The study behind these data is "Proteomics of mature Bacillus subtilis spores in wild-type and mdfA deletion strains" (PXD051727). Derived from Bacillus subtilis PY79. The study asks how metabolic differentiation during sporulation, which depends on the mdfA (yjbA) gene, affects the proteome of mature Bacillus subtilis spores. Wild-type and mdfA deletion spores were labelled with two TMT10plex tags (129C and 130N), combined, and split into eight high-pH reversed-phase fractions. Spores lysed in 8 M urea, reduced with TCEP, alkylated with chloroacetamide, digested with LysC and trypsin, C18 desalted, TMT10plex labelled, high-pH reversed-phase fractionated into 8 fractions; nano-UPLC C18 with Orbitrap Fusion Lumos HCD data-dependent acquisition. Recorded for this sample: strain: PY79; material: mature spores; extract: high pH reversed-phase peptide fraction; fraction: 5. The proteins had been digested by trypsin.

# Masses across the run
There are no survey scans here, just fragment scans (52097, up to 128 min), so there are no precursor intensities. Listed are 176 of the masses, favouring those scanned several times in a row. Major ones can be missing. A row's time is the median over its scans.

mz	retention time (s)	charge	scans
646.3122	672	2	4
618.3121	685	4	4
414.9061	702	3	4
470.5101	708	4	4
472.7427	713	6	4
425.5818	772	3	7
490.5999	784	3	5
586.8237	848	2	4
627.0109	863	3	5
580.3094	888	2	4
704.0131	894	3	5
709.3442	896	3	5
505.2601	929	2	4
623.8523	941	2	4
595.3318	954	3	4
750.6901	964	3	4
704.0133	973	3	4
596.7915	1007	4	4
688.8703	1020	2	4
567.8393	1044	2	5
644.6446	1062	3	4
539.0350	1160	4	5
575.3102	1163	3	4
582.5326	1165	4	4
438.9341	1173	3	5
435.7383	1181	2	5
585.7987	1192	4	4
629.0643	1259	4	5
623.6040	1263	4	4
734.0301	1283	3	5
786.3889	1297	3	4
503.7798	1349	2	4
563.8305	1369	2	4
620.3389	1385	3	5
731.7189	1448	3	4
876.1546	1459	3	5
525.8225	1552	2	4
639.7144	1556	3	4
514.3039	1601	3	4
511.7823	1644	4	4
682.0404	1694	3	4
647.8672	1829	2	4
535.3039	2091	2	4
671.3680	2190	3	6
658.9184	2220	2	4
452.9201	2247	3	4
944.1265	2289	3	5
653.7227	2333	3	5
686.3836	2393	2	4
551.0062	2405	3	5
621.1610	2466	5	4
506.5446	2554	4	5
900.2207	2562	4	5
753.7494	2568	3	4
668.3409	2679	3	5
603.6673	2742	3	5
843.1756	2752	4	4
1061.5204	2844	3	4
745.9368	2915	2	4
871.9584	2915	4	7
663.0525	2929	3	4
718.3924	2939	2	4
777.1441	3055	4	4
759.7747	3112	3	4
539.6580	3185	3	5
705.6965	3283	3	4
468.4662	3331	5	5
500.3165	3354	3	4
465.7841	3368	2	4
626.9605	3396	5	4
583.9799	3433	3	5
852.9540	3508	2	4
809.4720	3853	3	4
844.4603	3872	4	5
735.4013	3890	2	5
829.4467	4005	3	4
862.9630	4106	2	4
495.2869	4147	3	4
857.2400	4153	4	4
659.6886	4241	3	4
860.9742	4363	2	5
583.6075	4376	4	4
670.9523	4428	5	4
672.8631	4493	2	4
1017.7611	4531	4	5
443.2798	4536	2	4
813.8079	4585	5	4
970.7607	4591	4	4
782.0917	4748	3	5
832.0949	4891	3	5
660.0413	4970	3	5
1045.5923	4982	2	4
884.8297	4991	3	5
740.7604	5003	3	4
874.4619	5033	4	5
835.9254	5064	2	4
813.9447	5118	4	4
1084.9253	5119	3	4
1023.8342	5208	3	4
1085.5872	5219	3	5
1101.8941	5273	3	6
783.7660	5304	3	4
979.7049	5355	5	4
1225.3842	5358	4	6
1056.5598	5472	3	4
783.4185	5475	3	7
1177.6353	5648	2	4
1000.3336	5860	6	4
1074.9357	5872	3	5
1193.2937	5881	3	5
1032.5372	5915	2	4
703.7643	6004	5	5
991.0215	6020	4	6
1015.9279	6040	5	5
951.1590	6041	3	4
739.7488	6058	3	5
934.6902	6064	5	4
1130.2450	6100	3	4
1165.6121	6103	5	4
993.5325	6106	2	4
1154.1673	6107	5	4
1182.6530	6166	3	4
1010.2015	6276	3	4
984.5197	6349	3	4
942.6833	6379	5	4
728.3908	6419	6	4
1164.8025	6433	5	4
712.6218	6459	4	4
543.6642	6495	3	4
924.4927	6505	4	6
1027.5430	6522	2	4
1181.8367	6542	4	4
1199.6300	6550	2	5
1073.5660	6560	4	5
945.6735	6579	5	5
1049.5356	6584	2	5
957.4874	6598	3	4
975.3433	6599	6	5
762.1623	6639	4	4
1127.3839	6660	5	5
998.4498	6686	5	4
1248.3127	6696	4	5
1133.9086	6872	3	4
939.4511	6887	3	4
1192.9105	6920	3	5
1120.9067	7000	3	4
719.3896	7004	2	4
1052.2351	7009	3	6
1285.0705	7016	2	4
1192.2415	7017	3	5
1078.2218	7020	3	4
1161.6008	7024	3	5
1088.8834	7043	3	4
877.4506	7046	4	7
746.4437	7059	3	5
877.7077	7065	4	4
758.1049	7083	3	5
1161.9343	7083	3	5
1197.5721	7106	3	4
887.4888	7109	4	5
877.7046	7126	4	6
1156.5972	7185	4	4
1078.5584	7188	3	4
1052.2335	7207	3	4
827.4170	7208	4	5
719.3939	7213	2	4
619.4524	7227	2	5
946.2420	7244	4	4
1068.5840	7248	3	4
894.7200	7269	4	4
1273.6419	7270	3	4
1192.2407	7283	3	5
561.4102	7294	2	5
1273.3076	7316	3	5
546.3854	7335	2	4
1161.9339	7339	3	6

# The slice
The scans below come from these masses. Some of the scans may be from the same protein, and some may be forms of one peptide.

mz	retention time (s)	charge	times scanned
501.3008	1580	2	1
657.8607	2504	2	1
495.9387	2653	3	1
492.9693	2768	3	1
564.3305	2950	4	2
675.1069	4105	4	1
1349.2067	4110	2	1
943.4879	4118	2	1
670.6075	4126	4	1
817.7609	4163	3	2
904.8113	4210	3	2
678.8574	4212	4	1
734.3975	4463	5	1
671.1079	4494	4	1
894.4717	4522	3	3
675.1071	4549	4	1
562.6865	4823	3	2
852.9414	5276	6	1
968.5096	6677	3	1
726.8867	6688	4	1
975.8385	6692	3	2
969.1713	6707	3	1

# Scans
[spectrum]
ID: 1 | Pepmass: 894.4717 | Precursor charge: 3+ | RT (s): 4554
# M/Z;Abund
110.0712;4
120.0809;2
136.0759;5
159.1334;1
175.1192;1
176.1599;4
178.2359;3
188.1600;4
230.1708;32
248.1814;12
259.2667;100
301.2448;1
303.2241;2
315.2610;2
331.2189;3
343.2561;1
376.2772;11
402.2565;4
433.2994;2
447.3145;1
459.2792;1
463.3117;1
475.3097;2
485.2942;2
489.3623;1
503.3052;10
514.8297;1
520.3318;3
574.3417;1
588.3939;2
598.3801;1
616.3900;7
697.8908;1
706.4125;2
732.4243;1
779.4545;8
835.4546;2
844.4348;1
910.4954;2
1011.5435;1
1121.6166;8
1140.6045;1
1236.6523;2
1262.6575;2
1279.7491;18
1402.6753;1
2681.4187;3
Fragment annotation:
F immonium	120.0809
Y immonium	136.0759
cleaved tag	230.1708
a1	303.2241
b1	331.2189
y1	376.2772
b2	402.2565
y2	463.3117
a3	475.3097
b3-H2O	485.2942
b3	503.3052
y3	520.3318
int(SK(+229.16)E)	574.3417
a4	588.3939
b4-H2O	598.3801
b4	616.3900
y8++	697.8908
y4	706.4125
b5	779.4545
y5	835.4546
b6	910.4954
b7	1011.5435
y7	1279.7491
b10	1402.6753
precursor	2681.4187
Best match: (+229.16)-TATIYMTFEN(+0.98)SK(+229.16)EWGSK(+229.16) (very high, 98%)
From: Spore coat protein GerQ (gerQ, P39620)

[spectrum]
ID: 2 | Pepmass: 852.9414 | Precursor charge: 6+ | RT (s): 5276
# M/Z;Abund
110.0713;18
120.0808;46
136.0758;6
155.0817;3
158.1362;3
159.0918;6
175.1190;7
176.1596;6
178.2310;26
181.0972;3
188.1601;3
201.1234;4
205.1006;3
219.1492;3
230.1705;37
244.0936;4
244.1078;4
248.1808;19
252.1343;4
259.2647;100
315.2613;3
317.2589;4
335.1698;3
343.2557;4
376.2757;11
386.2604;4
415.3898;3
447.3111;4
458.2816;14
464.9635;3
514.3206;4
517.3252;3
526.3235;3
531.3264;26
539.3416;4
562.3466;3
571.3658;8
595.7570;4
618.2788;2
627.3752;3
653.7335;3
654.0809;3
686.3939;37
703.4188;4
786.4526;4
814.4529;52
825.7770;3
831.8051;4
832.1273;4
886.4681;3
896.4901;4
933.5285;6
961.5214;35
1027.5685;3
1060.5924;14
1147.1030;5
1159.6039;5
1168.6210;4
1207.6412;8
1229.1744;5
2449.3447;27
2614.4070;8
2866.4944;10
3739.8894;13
Fragment annotation:
H immonium	110.0713
F immonium	120.0808
int(PG)	155.0817
W immonium	159.0918
y1	175.1190
int(SI)	201.1234
cleaved tag	230.1705
int(DQ)	244.0936
int(GW)	244.1078
int(PPG)	252.1343
a1	315.2613
b1	343.2557
b2	458.2816
y5	531.3264
b3	571.3658
y9++	627.3752
b4	686.3939
a5	786.4526
b5	814.4529
y8	896.4901
a6	933.5285
b6	961.5214
b7	1060.5924
y19	2614.4070
y21	2866.4944
y30-CH4SO	3739.8894
Best match: (+229.16)-LDLDQFVFTPPGPM(+15.99)GWQAHDSISAEK(+229.16)EEEEK(+229.16)HLDVGSIR picked at isotope +1 (moderate, 65%); else (+229.16)-LDLDQFVFTPP(+15.99)GPMGWQAHDSISAEK(+229.16)EEEEK(+229.16)HLDVGSIR picked at isotope +1 (very low, 10%); else (+229.16)-LDLDQFVFTPPGPMGW(+15.99)QAHDSISAEK(+229.16)EEEEK(+229.16)HLDVGSIR picked at isotope +1 (very low, 10%)
Positional isomers that this scan does not fully resolve.
From: Uncharacterized protein YtxO (ytxO, P46916)

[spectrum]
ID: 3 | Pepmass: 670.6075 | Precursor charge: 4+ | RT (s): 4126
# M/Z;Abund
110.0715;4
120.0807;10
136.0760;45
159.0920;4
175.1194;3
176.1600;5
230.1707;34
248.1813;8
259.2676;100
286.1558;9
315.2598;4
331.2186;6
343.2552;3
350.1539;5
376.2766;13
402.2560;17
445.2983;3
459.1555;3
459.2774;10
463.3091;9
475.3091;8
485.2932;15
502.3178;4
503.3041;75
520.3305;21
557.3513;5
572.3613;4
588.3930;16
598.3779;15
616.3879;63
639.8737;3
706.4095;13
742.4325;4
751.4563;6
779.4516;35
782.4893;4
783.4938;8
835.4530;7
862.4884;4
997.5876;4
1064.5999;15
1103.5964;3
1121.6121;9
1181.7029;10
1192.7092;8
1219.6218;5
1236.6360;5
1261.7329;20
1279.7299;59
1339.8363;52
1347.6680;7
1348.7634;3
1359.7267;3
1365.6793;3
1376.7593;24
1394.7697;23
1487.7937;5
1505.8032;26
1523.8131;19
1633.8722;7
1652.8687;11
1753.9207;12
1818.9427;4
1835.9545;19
Against scan 1, the neutral mass is about 1.99 Da lighter. The peaks in common include that scan's b3, b4, b5, y1, y2, y3, y4 and y5.
Fragment annotation:
F immonium	120.0807
Y immonium	136.0760
W immonium	159.0920
cleaved tag	230.1707
b1	331.2186
y1	376.2766
b2	402.2560
y2-H2O	445.2983
y2	463.3091
a3	475.3091
b3-H2O	485.2932
y3-H2O	502.3178
b3	503.3041
y3	520.3305
a4	588.3930
b4-H2O	598.3779
b4	616.3879
y4	706.4095
a5	751.4563
b5	779.4516
y5	835.4530
b6-CH4SO	862.4884
y6	1192.7092
y7-H2O	1261.7329
y8-NH3	1359.7267
y8	1376.7593
y9-H2O	1487.7937
y9	1505.8032
y10	1652.8687
y11	1753.9207
Best match: (+229.16)-TATIYM(+15.99)TFEN(-17.03)SK(+229.16)EWGSK(+229.16) (moderate, 75%)
From: Spore coat protein GerQ (gerQ, P39620), if the peptide is right

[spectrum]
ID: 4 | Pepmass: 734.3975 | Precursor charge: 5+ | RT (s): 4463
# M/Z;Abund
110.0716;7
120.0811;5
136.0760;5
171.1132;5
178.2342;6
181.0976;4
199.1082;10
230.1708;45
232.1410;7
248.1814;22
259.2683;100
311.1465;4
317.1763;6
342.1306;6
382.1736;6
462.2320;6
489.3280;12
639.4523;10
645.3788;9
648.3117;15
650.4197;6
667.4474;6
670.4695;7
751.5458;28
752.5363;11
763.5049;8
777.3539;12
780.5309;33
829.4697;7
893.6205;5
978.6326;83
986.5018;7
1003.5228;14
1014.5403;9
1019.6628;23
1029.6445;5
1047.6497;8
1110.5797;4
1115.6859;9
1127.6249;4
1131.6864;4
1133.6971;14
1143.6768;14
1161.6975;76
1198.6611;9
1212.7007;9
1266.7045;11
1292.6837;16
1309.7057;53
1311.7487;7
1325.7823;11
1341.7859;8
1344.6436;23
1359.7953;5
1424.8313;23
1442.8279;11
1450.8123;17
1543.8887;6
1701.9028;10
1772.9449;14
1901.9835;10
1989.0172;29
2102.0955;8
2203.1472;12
Fragment annotation: none made
Best match: no peptide assigned

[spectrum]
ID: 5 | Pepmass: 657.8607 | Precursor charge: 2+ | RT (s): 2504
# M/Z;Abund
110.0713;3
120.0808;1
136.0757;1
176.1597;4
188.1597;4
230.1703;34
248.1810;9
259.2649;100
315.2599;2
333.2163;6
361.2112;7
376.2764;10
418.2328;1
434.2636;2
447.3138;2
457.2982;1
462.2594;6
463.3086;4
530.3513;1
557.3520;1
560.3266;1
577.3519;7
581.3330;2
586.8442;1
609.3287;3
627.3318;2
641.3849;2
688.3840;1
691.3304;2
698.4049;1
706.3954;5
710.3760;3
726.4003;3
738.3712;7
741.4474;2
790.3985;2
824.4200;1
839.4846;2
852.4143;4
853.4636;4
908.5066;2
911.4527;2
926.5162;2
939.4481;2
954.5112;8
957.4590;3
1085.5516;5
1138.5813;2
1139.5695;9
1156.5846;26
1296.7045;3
Fragment annotation:
F immonium	120.0808
cleaved tag	230.1703
a1	333.2163
b1	361.2112
y1	376.2764
y5-H2O++	418.2328
a2	434.2636
b2	462.2594
y2	463.3086
y3-NH3	560.3266
y3	577.3519
a3	581.3330
b3	609.3287
y4-H2O	688.3840
y4	706.3954
a4	710.3760
b4	738.3712
a5	824.4200
b5	852.4143
y5	853.4636
a6	911.4527
b6	939.4481
y6	954.5112
Best match: (+229.16)-MTFENSK(+229.16) (very high, 99%)
From: Spore coat protein GerQ (gerQ, P39620)

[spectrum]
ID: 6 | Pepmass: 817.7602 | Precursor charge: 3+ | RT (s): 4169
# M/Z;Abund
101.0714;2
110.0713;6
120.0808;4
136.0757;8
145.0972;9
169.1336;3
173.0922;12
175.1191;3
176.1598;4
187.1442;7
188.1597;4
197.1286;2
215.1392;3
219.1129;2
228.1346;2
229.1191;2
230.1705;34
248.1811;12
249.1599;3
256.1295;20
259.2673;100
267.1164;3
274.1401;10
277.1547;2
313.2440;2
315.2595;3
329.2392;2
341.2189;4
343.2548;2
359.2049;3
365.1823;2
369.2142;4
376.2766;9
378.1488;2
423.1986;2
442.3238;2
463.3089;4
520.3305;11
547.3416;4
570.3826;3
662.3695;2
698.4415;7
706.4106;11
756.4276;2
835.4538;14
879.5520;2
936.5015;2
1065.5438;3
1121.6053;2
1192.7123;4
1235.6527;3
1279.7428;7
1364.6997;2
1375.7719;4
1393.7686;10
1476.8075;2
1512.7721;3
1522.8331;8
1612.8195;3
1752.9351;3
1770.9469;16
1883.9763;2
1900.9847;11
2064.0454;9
Against scan 1, the neutral mass is about 230.13 Da lighter. Recurring here: scan 1's y1, y2, y3, y4, y5 and y7.
Fragment annotation:
F immonium	120.0808
Y immonium	136.0757
a2	145.0972
b2	173.0922
cleaved tag	230.1705
b3-H2O	256.1295
b3	274.1401
b4-H2O	369.2142
y1	376.2766
y2	463.3089
y3	520.3305
y4	706.4106
y5	835.4538
y6	1192.7123
y7	1279.7428
y8-H2O	1375.7719
y9	1522.8331
y11-H2O	1752.9351
y11	1770.9469
y12-H2O	1883.9763
Best match: TATIYMTFENSK(+229.16)EWGSK(+229.16) (very high, 99%)
From: Spore coat protein GerQ (gerQ, P39620)

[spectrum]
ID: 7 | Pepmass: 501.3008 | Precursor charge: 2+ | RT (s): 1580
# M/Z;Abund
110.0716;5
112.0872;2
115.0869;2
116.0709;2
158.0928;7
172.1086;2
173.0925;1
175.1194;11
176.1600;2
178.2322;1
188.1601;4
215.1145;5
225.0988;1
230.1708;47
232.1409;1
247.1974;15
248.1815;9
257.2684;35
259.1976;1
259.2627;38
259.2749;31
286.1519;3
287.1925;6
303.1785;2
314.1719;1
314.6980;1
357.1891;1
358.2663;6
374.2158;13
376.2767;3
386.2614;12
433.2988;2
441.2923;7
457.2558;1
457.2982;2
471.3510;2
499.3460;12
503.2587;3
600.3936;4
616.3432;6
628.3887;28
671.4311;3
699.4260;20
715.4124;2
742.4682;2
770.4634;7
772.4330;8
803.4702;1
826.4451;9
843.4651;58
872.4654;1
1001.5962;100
Fragment annotation:
R-NH3 immonium	112.0872
y1-NH3	158.0928
y1	175.1194
y2-NH3	215.1145
cleaved tag	230.1708
y2	232.1409
a1	259.1976
y3-NH3	286.1519
b1	287.1925
y3	303.1785
int(IEA)	314.1719
y4-NH3	357.1891
a2	358.2663
y4	374.2158
b2	386.2614
a3	471.3510
b3	499.3460
y5	503.2587
a4	600.3936
y6	616.3432
b4	628.3887
a5	671.4311
b5	699.4260
y7	715.4124
a6	742.4682
b6	770.4634
precursor	1001.5962
Best match: (+229.16)-GVIEAAGR (very high, 99%)
From: Spore coat protein GerQ (gerQ, P39620)

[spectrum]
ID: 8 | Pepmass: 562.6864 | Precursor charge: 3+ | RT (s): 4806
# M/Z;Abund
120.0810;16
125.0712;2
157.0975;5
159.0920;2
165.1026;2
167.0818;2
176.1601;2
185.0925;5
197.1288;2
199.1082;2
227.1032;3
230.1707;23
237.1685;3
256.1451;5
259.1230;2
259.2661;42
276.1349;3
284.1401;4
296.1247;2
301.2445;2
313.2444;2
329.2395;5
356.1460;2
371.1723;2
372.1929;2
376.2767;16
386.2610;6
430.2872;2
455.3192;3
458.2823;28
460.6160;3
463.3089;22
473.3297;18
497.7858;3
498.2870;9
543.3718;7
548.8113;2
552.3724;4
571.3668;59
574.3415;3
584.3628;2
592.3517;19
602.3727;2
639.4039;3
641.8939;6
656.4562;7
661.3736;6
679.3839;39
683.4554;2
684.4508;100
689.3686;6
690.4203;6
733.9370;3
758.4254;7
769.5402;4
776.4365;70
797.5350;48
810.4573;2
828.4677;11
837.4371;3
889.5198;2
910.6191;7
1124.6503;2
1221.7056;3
Fragment annotation:
int(PS-CO)	157.0975
int(PS-H2O)	167.0818
int(PS)	185.0925
cleaved tag	230.1707
a1	301.2445
b1	329.2395
y1	376.2767
a2	430.2872
b2	458.2823
y2	463.3089
a3	543.3718
b3	571.3668
y3-H2O	574.3415
y3	592.3517
a4	656.4562
y4-H2O	661.3736
y4	679.3839
b4	684.4508
y5-H2O	758.4254
a5	769.5402
y5	776.4365
b5	797.5350
y6	889.5198
b6	910.6191
Best match: (+229.16)-VEIIILPSESK(+229.16) (very high, 99%)
From: Uncharacterized protein YtxO (ytxO, P46916)

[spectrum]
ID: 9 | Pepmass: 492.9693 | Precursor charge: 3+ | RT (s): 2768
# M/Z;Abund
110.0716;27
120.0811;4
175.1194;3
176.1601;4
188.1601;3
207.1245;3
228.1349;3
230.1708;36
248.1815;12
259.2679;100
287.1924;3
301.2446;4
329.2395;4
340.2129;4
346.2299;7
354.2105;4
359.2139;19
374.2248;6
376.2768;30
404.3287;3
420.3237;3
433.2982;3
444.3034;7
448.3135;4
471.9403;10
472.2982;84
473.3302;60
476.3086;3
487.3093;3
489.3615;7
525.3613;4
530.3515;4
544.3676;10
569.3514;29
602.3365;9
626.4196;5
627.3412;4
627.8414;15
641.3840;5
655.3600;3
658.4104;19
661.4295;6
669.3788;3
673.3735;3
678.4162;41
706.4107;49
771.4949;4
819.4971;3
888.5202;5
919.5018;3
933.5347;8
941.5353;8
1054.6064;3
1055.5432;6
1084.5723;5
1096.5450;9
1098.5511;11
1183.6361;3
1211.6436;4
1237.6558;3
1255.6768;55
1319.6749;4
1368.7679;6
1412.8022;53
Fragment annotation:
H immonium	110.0716
int(IN)	228.1349
cleaved tag	230.1708
b1	359.2139
y1	376.2768
a2	444.3034
b2	472.2982
y2	473.3302
y3	544.3676
b3	569.3514
y4-NH3	641.3840
y4	658.4104
a4	678.4162
b4	706.4107
y5	771.4949
b5	819.4971
b6	933.5347
Best match: (+229.16)-ELPHINAPK(+229.16) (very high, 99%)
From: Uncharacterized protein YtxO (ytxO, P46916)

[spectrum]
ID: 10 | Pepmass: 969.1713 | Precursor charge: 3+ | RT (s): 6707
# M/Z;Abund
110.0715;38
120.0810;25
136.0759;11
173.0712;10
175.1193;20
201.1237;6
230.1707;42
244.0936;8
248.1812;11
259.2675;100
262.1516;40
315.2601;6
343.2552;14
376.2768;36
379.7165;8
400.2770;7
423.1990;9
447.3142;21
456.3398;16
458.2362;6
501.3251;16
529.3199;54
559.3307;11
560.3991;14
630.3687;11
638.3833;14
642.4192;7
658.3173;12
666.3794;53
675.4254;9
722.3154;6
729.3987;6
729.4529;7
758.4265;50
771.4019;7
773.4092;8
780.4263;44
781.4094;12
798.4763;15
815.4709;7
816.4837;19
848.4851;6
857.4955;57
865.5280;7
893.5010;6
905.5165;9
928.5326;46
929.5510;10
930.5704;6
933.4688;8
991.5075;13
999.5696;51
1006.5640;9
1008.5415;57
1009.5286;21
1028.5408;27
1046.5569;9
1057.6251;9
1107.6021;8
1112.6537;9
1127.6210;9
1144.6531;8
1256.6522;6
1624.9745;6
Fragment annotation:
F immonium	120.0810
cleaved tag	230.1707
a1	315.2601
b1	343.2552
y1	376.2768
y2	447.3142
b2	456.3398
y3	560.3991
b3	642.4192
y4	675.4254
b4	729.4529
b5-H2O	798.4763
b5	816.4837
y6	905.5165
y7	1006.5640
b7	1057.6251
b8	1144.6531
Best match: (+229.16)-LIWSSIQSFEN(+0.98)ESFTTEDLAK(+229.16) picked at isotope +1 (moderate, 70%); else (+229.16)-LIWSSIQSFENESFTTEDLAK(+229.16) picked at isotope +2 (very low, 20%)
The 1 Da shift has two readings: isotope or deamidation.
From: Transcriptional regulatory protein MalR (malR, O05251)

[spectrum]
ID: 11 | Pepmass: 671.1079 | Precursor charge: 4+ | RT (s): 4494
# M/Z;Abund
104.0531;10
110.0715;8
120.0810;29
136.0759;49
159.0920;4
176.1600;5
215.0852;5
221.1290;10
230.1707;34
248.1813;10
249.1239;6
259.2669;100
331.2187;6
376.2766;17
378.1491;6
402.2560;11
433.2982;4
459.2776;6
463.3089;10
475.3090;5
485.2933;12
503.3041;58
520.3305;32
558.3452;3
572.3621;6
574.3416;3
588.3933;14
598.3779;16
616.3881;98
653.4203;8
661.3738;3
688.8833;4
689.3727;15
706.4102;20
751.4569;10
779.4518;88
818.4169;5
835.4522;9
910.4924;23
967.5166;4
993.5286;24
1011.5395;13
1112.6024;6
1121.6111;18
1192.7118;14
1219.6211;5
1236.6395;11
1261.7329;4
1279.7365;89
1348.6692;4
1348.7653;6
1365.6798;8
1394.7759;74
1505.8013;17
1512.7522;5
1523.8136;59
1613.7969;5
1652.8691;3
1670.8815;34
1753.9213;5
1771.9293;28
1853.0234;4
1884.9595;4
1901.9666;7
The same neutral mass as scan 1, in a different charge state. The peaks in common include that scan's b6, b7, y1, y2, y3, y4, y5 and y7.
Fragment annotation:
M immonium	104.0531
F immonium	120.0810
Y immonium	136.0759
W immonium	159.0920
int(TF-CO)	221.1290
cleaved tag	230.1707
int(TF)	249.1239
b1	331.2187
y1	376.2766
b2	402.2560
y2	463.3089
a3	475.3090
b3-H2O	485.2933
b3	503.3041
y3	520.3305
int(SK(+229.16)E)	574.3416
a4	588.3933
b4-H2O	598.3779
b4	616.3881
y8-H2O++	688.8833
int(EN(+0.98)SK(+229.16))	689.3727
y4	706.4102
a5	751.4569
b5	779.4518
y5	835.4522
b6	910.4924
b7-H2O	993.5286
b7	1011.5395
y6	1192.7118
y7-H2O	1261.7329
y7	1279.7365
y8	1394.7759
y9-H2O	1505.8013
y9	1523.8136
y10-H2O	1652.8691
y10	1670.8815
y11-H2O	1753.9213
y11	1771.9293
y12-H2O	1884.9595
Best match: (+229.16)-TATIYMTFEN(+0.98)SK(+229.16)EWGSK(+229.16) (high, 95%)
From: Spore coat protein GerQ (gerQ, P39620)

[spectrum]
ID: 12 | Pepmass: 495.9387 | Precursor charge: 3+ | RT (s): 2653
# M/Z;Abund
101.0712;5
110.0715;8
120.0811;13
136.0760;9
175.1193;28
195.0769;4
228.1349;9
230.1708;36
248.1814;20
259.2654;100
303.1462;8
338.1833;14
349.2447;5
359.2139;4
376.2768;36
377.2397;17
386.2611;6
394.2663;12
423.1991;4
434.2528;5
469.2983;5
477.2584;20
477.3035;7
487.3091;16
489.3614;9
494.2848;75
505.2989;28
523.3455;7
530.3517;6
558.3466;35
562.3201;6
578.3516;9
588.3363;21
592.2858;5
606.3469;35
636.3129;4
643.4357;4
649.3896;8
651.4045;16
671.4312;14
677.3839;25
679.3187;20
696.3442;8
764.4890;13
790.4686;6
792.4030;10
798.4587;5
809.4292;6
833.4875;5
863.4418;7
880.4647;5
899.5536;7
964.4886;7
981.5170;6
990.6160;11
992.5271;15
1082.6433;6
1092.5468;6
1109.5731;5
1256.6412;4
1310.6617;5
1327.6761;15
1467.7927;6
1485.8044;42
Fragment annotation:
Q immonium	101.0712
F immonium	120.0811
Y immonium	136.0760
y1	175.1193
cleaved tag	230.1708
a1	349.2447
b1	377.2397
y3-NH3	477.2584
a2	477.3035
y3	494.2848
b2	505.2989
a3	578.3516
b3-H2O	588.3363
y4-NH3	592.2858
b3	606.3469
a4	649.3896
b4	677.3839
y5-NH3	679.3187
y5	696.3442
b5	790.4686
y6-NH3	792.4030
y6	809.4292
y7-NH3	863.4418
y7	880.4647
y8-NH3	964.4886
y8	981.5170
b7	992.5271
y9-NH3	1092.5468
y9	1109.5731
precursor	1485.8044
Best match: (+229.16)-FQTALSDYRR (very high, 99%)
From: Transcriptional regulatory protein MalR (malR, O05251)

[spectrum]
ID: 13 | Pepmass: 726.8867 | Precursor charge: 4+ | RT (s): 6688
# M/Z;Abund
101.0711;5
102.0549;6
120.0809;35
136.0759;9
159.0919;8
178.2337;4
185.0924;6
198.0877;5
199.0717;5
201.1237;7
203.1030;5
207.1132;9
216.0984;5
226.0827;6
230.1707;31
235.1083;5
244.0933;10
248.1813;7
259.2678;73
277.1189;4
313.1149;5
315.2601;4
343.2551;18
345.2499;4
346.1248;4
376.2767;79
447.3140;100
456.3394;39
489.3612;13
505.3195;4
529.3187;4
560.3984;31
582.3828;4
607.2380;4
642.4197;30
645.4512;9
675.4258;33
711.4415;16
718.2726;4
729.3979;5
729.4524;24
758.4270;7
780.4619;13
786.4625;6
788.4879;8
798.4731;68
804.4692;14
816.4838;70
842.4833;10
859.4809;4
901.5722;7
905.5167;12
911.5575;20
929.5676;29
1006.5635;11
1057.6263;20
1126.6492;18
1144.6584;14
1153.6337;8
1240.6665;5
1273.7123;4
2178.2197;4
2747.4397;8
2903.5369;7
Fragment annotation:
Q immonium	101.0711
E immonium	102.0549
F immonium	120.0809
W immonium	159.0919
int(TT-H2O)	185.0924
int(QS-H2O)	198.0877
int(SI)	201.1237
int(TT)	203.1030
int(SF-CO)	207.1132
int(QS)	216.0984
int(EN-H2O)	226.0827
cleaved tag	230.1707
int(SF)	235.1083
int(EN)	244.0933
int(FE)	277.1189
a1	315.2601
b1	343.2551
int(TED)	346.1248
y1	376.2767
y2	447.3140
b2	456.3394
y3	560.3984
b3	642.4197
y4	675.4258
b4-H2O	711.4415
b4	729.4524
y5-H2O	786.4625
a5	788.4879
b5-H2O	798.4731
y5	804.4692
b5	816.4838
a6	901.5722
y6	905.5167
b6-H2O	911.5575
b6	929.5676
y7	1006.5635
b7	1057.6263
b8-H2O	1126.6492
b8	1144.6584
y8	1153.6337
y9	1240.6665
b9-H2O	1273.7123
Best match: (+229.16)-LIWSSIQSFENESFTTEDLAK(+229.16) picked at isotope +1 (high, 95%)
From: Transcriptional regulatory protein MalR (malR, O05251)

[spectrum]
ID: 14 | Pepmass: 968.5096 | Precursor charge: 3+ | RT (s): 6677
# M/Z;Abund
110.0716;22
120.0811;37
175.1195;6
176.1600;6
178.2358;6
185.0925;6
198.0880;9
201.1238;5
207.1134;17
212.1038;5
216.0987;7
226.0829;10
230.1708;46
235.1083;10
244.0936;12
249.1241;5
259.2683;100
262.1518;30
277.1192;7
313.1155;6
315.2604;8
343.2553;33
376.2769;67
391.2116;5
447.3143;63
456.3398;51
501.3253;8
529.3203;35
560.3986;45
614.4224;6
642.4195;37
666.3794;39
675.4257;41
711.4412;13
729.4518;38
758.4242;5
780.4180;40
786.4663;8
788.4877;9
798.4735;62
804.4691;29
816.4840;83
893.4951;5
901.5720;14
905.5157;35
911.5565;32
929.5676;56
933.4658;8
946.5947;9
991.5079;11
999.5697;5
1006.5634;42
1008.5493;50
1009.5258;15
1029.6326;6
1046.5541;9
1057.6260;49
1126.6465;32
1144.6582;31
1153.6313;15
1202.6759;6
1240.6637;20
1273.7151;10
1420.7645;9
Fragment annotation:
F immonium	120.0811
int(QS-H2O)	198.0880
int(SI)	201.1238
int(SF-CO)	207.1134
int(QS)	216.0987
int(EN-H2O)	226.0829
cleaved tag	230.1708
int(SF)	235.1083
int(EN)	244.0936
int(FT)	249.1241
int(FE)	277.1192
a1	315.2604
b1	343.2553
y1	376.2769
y2	447.3143
b2	456.3398
y3	560.3986
a3	614.4224
b3	642.4195
y4	675.4257
b4-H2O	711.4412
b4	729.4518
a5	788.4877
b5-H2O	798.4735
y5	804.4691
b5	816.4840
a6	901.5720
y6	905.5157
b6-H2O	911.5565
b6	929.5676
y7	1006.5634
a7	1029.6326
b7	1057.6260
b8-H2O	1126.6465
b8	1144.6582
y8	1153.6313
y9	1240.6637
b9-H2O	1273.7151
b10	1420.7645
Best match: (+229.16)-LIWSSIQSFENESFTTEDLAK(+229.16) (very high, 99%)
From: Transcriptional regulatory protein MalR (malR, O05251)

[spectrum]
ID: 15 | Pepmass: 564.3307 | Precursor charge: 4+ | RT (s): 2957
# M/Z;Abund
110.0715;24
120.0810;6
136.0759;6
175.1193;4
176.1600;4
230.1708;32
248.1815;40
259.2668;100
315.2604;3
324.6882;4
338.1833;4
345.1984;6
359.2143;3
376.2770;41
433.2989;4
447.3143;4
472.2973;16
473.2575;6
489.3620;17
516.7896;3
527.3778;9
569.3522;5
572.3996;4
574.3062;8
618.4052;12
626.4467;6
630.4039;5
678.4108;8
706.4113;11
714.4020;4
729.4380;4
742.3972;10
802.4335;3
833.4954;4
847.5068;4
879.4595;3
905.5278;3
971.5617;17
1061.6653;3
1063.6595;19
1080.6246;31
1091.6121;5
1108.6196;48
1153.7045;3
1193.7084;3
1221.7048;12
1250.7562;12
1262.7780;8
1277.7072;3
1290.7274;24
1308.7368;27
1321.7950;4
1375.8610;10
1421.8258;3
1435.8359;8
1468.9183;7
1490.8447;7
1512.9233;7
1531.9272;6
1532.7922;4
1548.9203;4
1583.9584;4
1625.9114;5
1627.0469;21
Compared with scan 9, the neutral mass is about 777.41 Da heavier. Recurring here: that scan's b1, b2, b3, b4 and y1. Moved by the same mass: scan 9's y2 to 1250.7562 (y6 here), y3 to 1321.7950 (y7 here), y4 to 1435.8359 (y8 here), y5 to 1548.9203 (y9 here).
Fragment annotation:
H immonium	110.0715
Y immonium	136.0759
cleaved tag	230.1708
b1	359.2143
y1	376.2770
b2	472.2973
b3	569.3522
b4	706.4113
y5	1153.7045
y6	1250.7562
y7	1321.7950
y8	1435.8359
y9	1548.9203
Best match: (+229.16)-ELPHINAPK(+229.16)EYQK(+229.16) (high, 90%)
From: Uncharacterized protein YtxO (ytxO, P46916)

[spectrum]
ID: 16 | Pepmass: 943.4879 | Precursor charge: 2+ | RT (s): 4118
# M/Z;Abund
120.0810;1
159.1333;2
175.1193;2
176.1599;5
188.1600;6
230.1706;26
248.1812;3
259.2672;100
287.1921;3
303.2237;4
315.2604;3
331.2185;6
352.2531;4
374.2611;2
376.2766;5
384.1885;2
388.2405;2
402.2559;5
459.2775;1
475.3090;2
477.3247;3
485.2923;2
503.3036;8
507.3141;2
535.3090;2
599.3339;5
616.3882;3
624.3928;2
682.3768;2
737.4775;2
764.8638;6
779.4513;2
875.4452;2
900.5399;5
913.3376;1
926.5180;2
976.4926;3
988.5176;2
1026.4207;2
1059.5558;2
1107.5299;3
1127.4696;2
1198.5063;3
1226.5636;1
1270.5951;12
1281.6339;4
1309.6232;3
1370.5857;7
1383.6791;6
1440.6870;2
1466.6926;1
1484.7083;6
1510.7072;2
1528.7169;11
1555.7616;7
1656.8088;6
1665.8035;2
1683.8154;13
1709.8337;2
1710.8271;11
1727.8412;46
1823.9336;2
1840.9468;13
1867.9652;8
Relative to scan 5, the neutral mass is about 571.25 Da heavier. The peaks in common include that scan's y1. Moved by the same mass: that scan's b4 to 1309.6232 (b9 here), b6 to 1510.7072 (b11 here).
Fragment annotation:
F immonium	120.0810
cleaved tag	230.1706
a1	303.2237
b1	331.2185
a2	374.2611
y1	376.2766
b2	402.2559
a3	475.3090
b3-H2O	485.2923
b3	503.3036
b4	616.3882
b5	779.4513
y5	875.4452
y6	976.4926
y7	1107.5299
y8	1270.5951
a9	1281.6339
b9	1309.6232
y9	1383.6791
b11	1510.7072
y11	1555.7616
Best match: (+229.16)-TATIYMTFENSK(+229.16), carrying a sodium ion in place of a proton (+21.982 Da) at an undetermined site (high, 90%)
From: Spore coat protein GerQ (gerQ, P39620)

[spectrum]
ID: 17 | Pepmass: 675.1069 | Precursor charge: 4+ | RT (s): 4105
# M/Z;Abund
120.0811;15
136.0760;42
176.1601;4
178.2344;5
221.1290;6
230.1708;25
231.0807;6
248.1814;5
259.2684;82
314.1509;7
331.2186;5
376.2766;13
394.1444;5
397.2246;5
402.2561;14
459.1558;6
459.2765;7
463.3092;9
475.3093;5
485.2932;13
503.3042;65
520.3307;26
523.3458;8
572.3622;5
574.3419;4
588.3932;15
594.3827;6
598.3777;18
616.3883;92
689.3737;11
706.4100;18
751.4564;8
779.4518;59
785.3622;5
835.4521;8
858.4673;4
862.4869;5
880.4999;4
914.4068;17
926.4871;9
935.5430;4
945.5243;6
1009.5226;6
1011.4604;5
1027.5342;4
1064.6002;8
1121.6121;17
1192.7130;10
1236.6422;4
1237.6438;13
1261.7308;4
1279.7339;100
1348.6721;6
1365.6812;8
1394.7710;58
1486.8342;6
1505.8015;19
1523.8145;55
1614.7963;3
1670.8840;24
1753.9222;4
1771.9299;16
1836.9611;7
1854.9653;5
Compared with scan 11, the neutral mass is about 16.00 Da heavier. Recurring here: that scan's y4, y5, y6, y7, y8, y9, y10 and y11. Shifted by that mass: that scan's b6 to 926.4871, b7 to 1027.5342.
Fragment annotation:
F immonium	120.0811
Y immonium	136.0760
cleaved tag	230.1708
b1	331.2186
y1	376.2766
b2	402.2561
y2	463.3092
a3	475.3093
b3-H2O	485.2932
b3	503.3042
y3	520.3307
int(SK(+229.16)E)	574.3419
a4	588.3932
b4-H2O	598.3777
b4	616.3883
y4	706.4100
a5	751.4564
b5	779.4518
y5	835.4521
b6-CH4SO	862.4869
b6	926.4871
b7-H2O	1009.5226
b7	1027.5342
y6	1192.7130
y7-H2O	1261.7308
y7	1279.7339
y8	1394.7710
y9-H2O	1505.8015
y9	1523.8145
y10	1670.8840
y11-H2O	1753.9222
y11	1771.9299
y12-CH4SO	1854.9653
Best match: (+229.16)-TATIYM(+15.99)TFEN(+0.98)SK(+229.16)EWGSK(+229.16) (high, 95%)
From: Spore coat protein GerQ (gerQ, P39620)

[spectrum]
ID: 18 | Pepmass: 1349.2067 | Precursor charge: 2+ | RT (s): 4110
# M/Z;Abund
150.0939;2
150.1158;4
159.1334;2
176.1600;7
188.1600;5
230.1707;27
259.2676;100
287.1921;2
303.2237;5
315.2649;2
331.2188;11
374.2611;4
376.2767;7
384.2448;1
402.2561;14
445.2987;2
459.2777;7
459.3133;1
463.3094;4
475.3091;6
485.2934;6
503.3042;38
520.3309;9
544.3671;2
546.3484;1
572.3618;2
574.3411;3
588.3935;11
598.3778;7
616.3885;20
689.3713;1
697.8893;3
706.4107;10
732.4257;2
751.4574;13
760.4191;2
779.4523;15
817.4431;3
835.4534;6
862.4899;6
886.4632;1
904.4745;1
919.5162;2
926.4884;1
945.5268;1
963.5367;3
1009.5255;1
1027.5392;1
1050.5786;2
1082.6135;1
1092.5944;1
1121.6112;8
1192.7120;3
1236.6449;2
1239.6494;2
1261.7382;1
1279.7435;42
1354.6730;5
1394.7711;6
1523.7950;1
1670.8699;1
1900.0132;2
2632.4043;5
The same neutral mass as scan 17, at another charge and at about the same time. The peaks in common include scan 17's y2, y3, y4, y5, y6, y7, y8 and y10.
Fragment annotation:
cleaved tag	230.1707
a1	303.2237
b1	331.2188
a2	374.2611
y1	376.2767
b2-H2O	384.2448
b2	402.2561
y2-H2O	445.2987
y2	463.3094
a3	475.3091
b3-H2O	485.2934
b3	503.3042
y3	520.3309
int(SK(+229.16)E)	574.3411
a4	588.3935
b4-H2O	598.3778
b4	616.3885
int(EN(+0.98)SK(+229.16))	689.3713
y8++	697.8893
y4	706.4107
a5	751.4574
int(SK(+229.16)EW)	760.4191
b5	779.4523
y5-H2O	817.4431
y5	835.4534
b6-CH4SO	862.4899
y11++	886.4632
b6	926.4884
b7-CH4SO	963.5367
b7-H2O	1009.5255
b7	1027.5392
y6	1192.7120
b9-CH4SO	1239.6494
y7-H2O	1261.7382
y7	1279.7435
b10-CH4SO	1354.6730
y8	1394.7711
y10	1670.8699
Best match: (+229.16)-TATIYM(+15.99)TFEN(+0.98)SK(+229.16)EWGSK(+229.16) (very high, 99%)
From: Spore coat protein GerQ (gerQ, P39620)

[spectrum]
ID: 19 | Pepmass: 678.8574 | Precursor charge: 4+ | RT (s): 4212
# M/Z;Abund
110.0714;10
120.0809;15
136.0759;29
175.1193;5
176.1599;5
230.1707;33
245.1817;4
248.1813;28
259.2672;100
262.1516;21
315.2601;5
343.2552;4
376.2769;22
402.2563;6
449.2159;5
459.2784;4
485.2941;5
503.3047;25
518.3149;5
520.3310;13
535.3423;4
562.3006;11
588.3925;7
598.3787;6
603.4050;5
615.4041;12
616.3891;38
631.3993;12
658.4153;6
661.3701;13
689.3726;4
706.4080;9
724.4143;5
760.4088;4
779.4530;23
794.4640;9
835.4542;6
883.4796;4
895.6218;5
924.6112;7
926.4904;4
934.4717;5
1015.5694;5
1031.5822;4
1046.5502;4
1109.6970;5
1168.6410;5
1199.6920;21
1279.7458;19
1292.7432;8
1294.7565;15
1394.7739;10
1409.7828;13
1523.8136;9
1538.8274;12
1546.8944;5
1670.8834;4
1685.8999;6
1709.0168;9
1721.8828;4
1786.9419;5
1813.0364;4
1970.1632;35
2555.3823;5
Fragment annotation: none made
Best match: unidentified

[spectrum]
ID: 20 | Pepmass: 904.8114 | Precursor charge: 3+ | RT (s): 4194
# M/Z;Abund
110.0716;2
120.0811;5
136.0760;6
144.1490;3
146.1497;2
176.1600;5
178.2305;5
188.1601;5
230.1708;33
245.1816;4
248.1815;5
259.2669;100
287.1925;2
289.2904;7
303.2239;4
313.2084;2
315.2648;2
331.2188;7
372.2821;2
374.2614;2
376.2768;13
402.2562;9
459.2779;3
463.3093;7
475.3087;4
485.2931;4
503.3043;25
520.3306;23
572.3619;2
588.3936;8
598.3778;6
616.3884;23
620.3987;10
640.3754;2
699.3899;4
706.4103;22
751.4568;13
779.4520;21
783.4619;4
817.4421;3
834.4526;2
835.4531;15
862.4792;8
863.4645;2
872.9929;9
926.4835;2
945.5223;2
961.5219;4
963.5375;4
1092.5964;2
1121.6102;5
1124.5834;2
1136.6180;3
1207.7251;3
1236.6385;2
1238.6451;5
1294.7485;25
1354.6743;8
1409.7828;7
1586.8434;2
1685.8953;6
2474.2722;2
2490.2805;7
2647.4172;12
Fragment annotation: none made
Best match: no confident match

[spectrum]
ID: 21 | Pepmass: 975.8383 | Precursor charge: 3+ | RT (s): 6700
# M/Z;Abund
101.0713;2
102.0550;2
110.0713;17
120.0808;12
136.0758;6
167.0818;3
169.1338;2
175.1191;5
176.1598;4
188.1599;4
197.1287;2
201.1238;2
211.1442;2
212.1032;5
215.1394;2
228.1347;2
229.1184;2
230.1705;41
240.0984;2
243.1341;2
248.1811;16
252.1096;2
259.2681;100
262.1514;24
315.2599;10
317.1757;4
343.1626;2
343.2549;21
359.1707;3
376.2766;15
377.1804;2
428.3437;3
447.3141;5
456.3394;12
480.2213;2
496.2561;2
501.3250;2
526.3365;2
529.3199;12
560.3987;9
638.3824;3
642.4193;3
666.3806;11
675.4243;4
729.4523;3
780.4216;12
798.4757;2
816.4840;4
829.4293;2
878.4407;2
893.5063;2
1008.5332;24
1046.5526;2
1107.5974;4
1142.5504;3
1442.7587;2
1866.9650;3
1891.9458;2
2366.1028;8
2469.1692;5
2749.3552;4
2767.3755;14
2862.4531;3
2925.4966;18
Compared with scan 14, this peptide measures about 21.99 Da heavier. Recurring here: that scan's b2, b3, b4, b5, y1, y2, y3 and y4. Moved by the same mass: that scan's b10 to 1442.7587.
Fragment annotation:
Q immonium	101.0713
E immonium	102.0550
F immonium	120.0808
cleaved tag	230.1705
a1	315.2599
b1	343.2549
y1	376.2766
a2	428.3437
y2	447.3141
b2	456.3394
y3	560.3987
b3	642.4193
y4	675.4243
b4	729.4523
b5-H2O	798.4757
b5	816.4840
y18++	1142.5504
b10	1442.7587
b18	2366.1028
precursor	2925.4966
Best match: (+229.16)-LIWSSIQSFENESFTTEDLAK(+229.16) with a sodium ion in place of a proton (+21.982 Da) (unlocalised) (high, 90%)
From: Transcriptional regulatory protein MalR (malR, O05251)

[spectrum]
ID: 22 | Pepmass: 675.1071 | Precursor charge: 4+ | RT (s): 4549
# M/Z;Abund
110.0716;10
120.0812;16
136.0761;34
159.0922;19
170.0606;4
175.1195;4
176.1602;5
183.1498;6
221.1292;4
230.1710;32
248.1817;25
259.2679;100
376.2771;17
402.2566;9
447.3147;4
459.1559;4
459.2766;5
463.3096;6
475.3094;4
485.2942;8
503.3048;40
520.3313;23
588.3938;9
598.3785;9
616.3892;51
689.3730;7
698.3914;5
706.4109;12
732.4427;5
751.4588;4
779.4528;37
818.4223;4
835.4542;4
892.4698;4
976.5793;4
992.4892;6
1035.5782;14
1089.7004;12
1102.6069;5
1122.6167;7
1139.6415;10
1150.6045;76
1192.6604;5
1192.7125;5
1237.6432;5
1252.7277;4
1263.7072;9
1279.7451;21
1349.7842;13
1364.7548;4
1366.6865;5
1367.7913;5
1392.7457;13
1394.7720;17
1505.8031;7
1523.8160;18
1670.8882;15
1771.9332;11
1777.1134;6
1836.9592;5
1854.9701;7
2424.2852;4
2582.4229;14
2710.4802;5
Same neutral mass as scan 18, at another charge, but 7 min later. Shared peaks include that scan's y2, y3, y4, y5, y6, y7, y8 and y10.
Fragment annotation:
F immonium	120.0812
Y immonium	136.0761
W immonium	159.0922
cleaved tag	230.1710
y1	376.2771
b2	402.2566
y2	463.3096
a3	475.3094
b3-H2O	485.2942
b3	503.3048
y3	520.3313
a4	588.3938
b4-H2O	598.3785
b4	616.3892
int(EN(+0.98)SK(+229.16))	689.3730
y4	706.4109
a5	751.4588
b5	779.4528
y5-NH3	818.4223
y5	835.4542
y6	1192.7125
y7	1279.7451
y8	1394.7720
y9-H2O	1505.8031
y9	1523.8160
y10	1670.8882
y11	1771.9332
y12-CH4SO	1854.9701
Best match: (+229.16)-TATIYM(+15.99)TFEN(+0.98)SK(+229.16)EWGSK(+229.16) (very high, 99%)
From: Spore coat protein GerQ (gerQ, P39620)

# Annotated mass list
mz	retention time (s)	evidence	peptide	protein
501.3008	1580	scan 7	(+229.16)-GVIEAAGR	gerQ
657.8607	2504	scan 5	(+229.16)-MTFENSK(+229.16)	gerQ
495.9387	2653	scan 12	(+229.16)-FQTALSDYRR	malR
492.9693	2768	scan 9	(+229.16)-ELPHINAPK(+229.16)	ytxO
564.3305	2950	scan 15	(+229.16)-ELPHINAPK(+229.16)EYQK(+229.16)	ytxO
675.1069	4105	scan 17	(+229.16)-TATIYM(+15.99)TFEN(+0.98)SK(+229.16)EWGSK(+229.16)	gerQ
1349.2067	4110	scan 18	(+229.16)-TATIYM(+15.99)TFEN(+0.98)SK(+229.16)EWGSK(+229.16)	gerQ
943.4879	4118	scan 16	(+229.16)-TATIYMTFENSK(+229.16), carrying a sodium ion in place of a proton (+21.982 Da) at an undetermined site	gerQ
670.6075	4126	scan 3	(+229.16)-TATIYM(+15.99)TFEN(-17.03)SK(+229.16)EWGSK(+229.16) (uncertain)	gerQ, if the peptide is right
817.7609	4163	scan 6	TATIYMTFENSK(+229.16)EWGSK(+229.16)	gerQ
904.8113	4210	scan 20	unassigned	-
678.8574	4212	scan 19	unassigned	-
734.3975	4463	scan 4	unassigned	-
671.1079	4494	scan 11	(+229.16)-TATIYMTFEN(+0.98)SK(+229.16)EWGSK(+229.16)	gerQ
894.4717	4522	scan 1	(+229.16)-TATIYMTFEN(+0.98)SK(+229.16)EWGSK(+229.16)	gerQ
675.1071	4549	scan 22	(+229.16)-TATIYM(+15.99)TFEN(+0.98)SK(+229.16)EWGSK(+229.16)	gerQ
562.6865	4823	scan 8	(+229.16)-VEIIILPSESK(+229.16)	ytxO
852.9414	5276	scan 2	(+229.16)-LDLDQFVFTPPGPM(+15.99)GWQAHDSISAEK(+229.16)EEEEK(+229.16)HLDVGSIR picked at isotope +1 (site uncertain)	ytxO
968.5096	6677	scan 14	(+229.16)-LIWSSIQSFENESFTTEDLAK(+229.16)	malR
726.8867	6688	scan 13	(+229.16)-LIWSSIQSFENESFTTEDLAK(+229.16) picked at isotope +1	malR
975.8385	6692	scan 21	(+229.16)-LIWSSIQSFENESFTTEDLAK(+229.16) with a sodium ion in place of a proton (+21.982 Da); the site is not settled	malR
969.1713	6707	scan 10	(+229.16)-LIWSSIQSFEN(+0.98)ESFTTEDLAK(+229.16) picked at isotope +1 (uncertain)	malR

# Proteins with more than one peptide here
- Scans 1, 5, 6, 7, 11, 16, 17, 18 and 22: 4 peptides of Spore coat protein GerQ (gerQ, P39620). These scans cover residues 110-126 and 130-137 of its 181 residues. Scan 3 may belong here too.
- Scans 2, 8, 9 and 15: 4 peptides of Uncharacterized protein YtxO (ytxO, P46916). These scans cover residues 13-64 and 120-130 of its 143 residues.
- Scans 10, 12, 13, 14 and 21: 2 peptides of Transcriptional regulatory protein MalR (malR, O05251). These scans cover residues 111-120 and 163-183 of its 235 residues.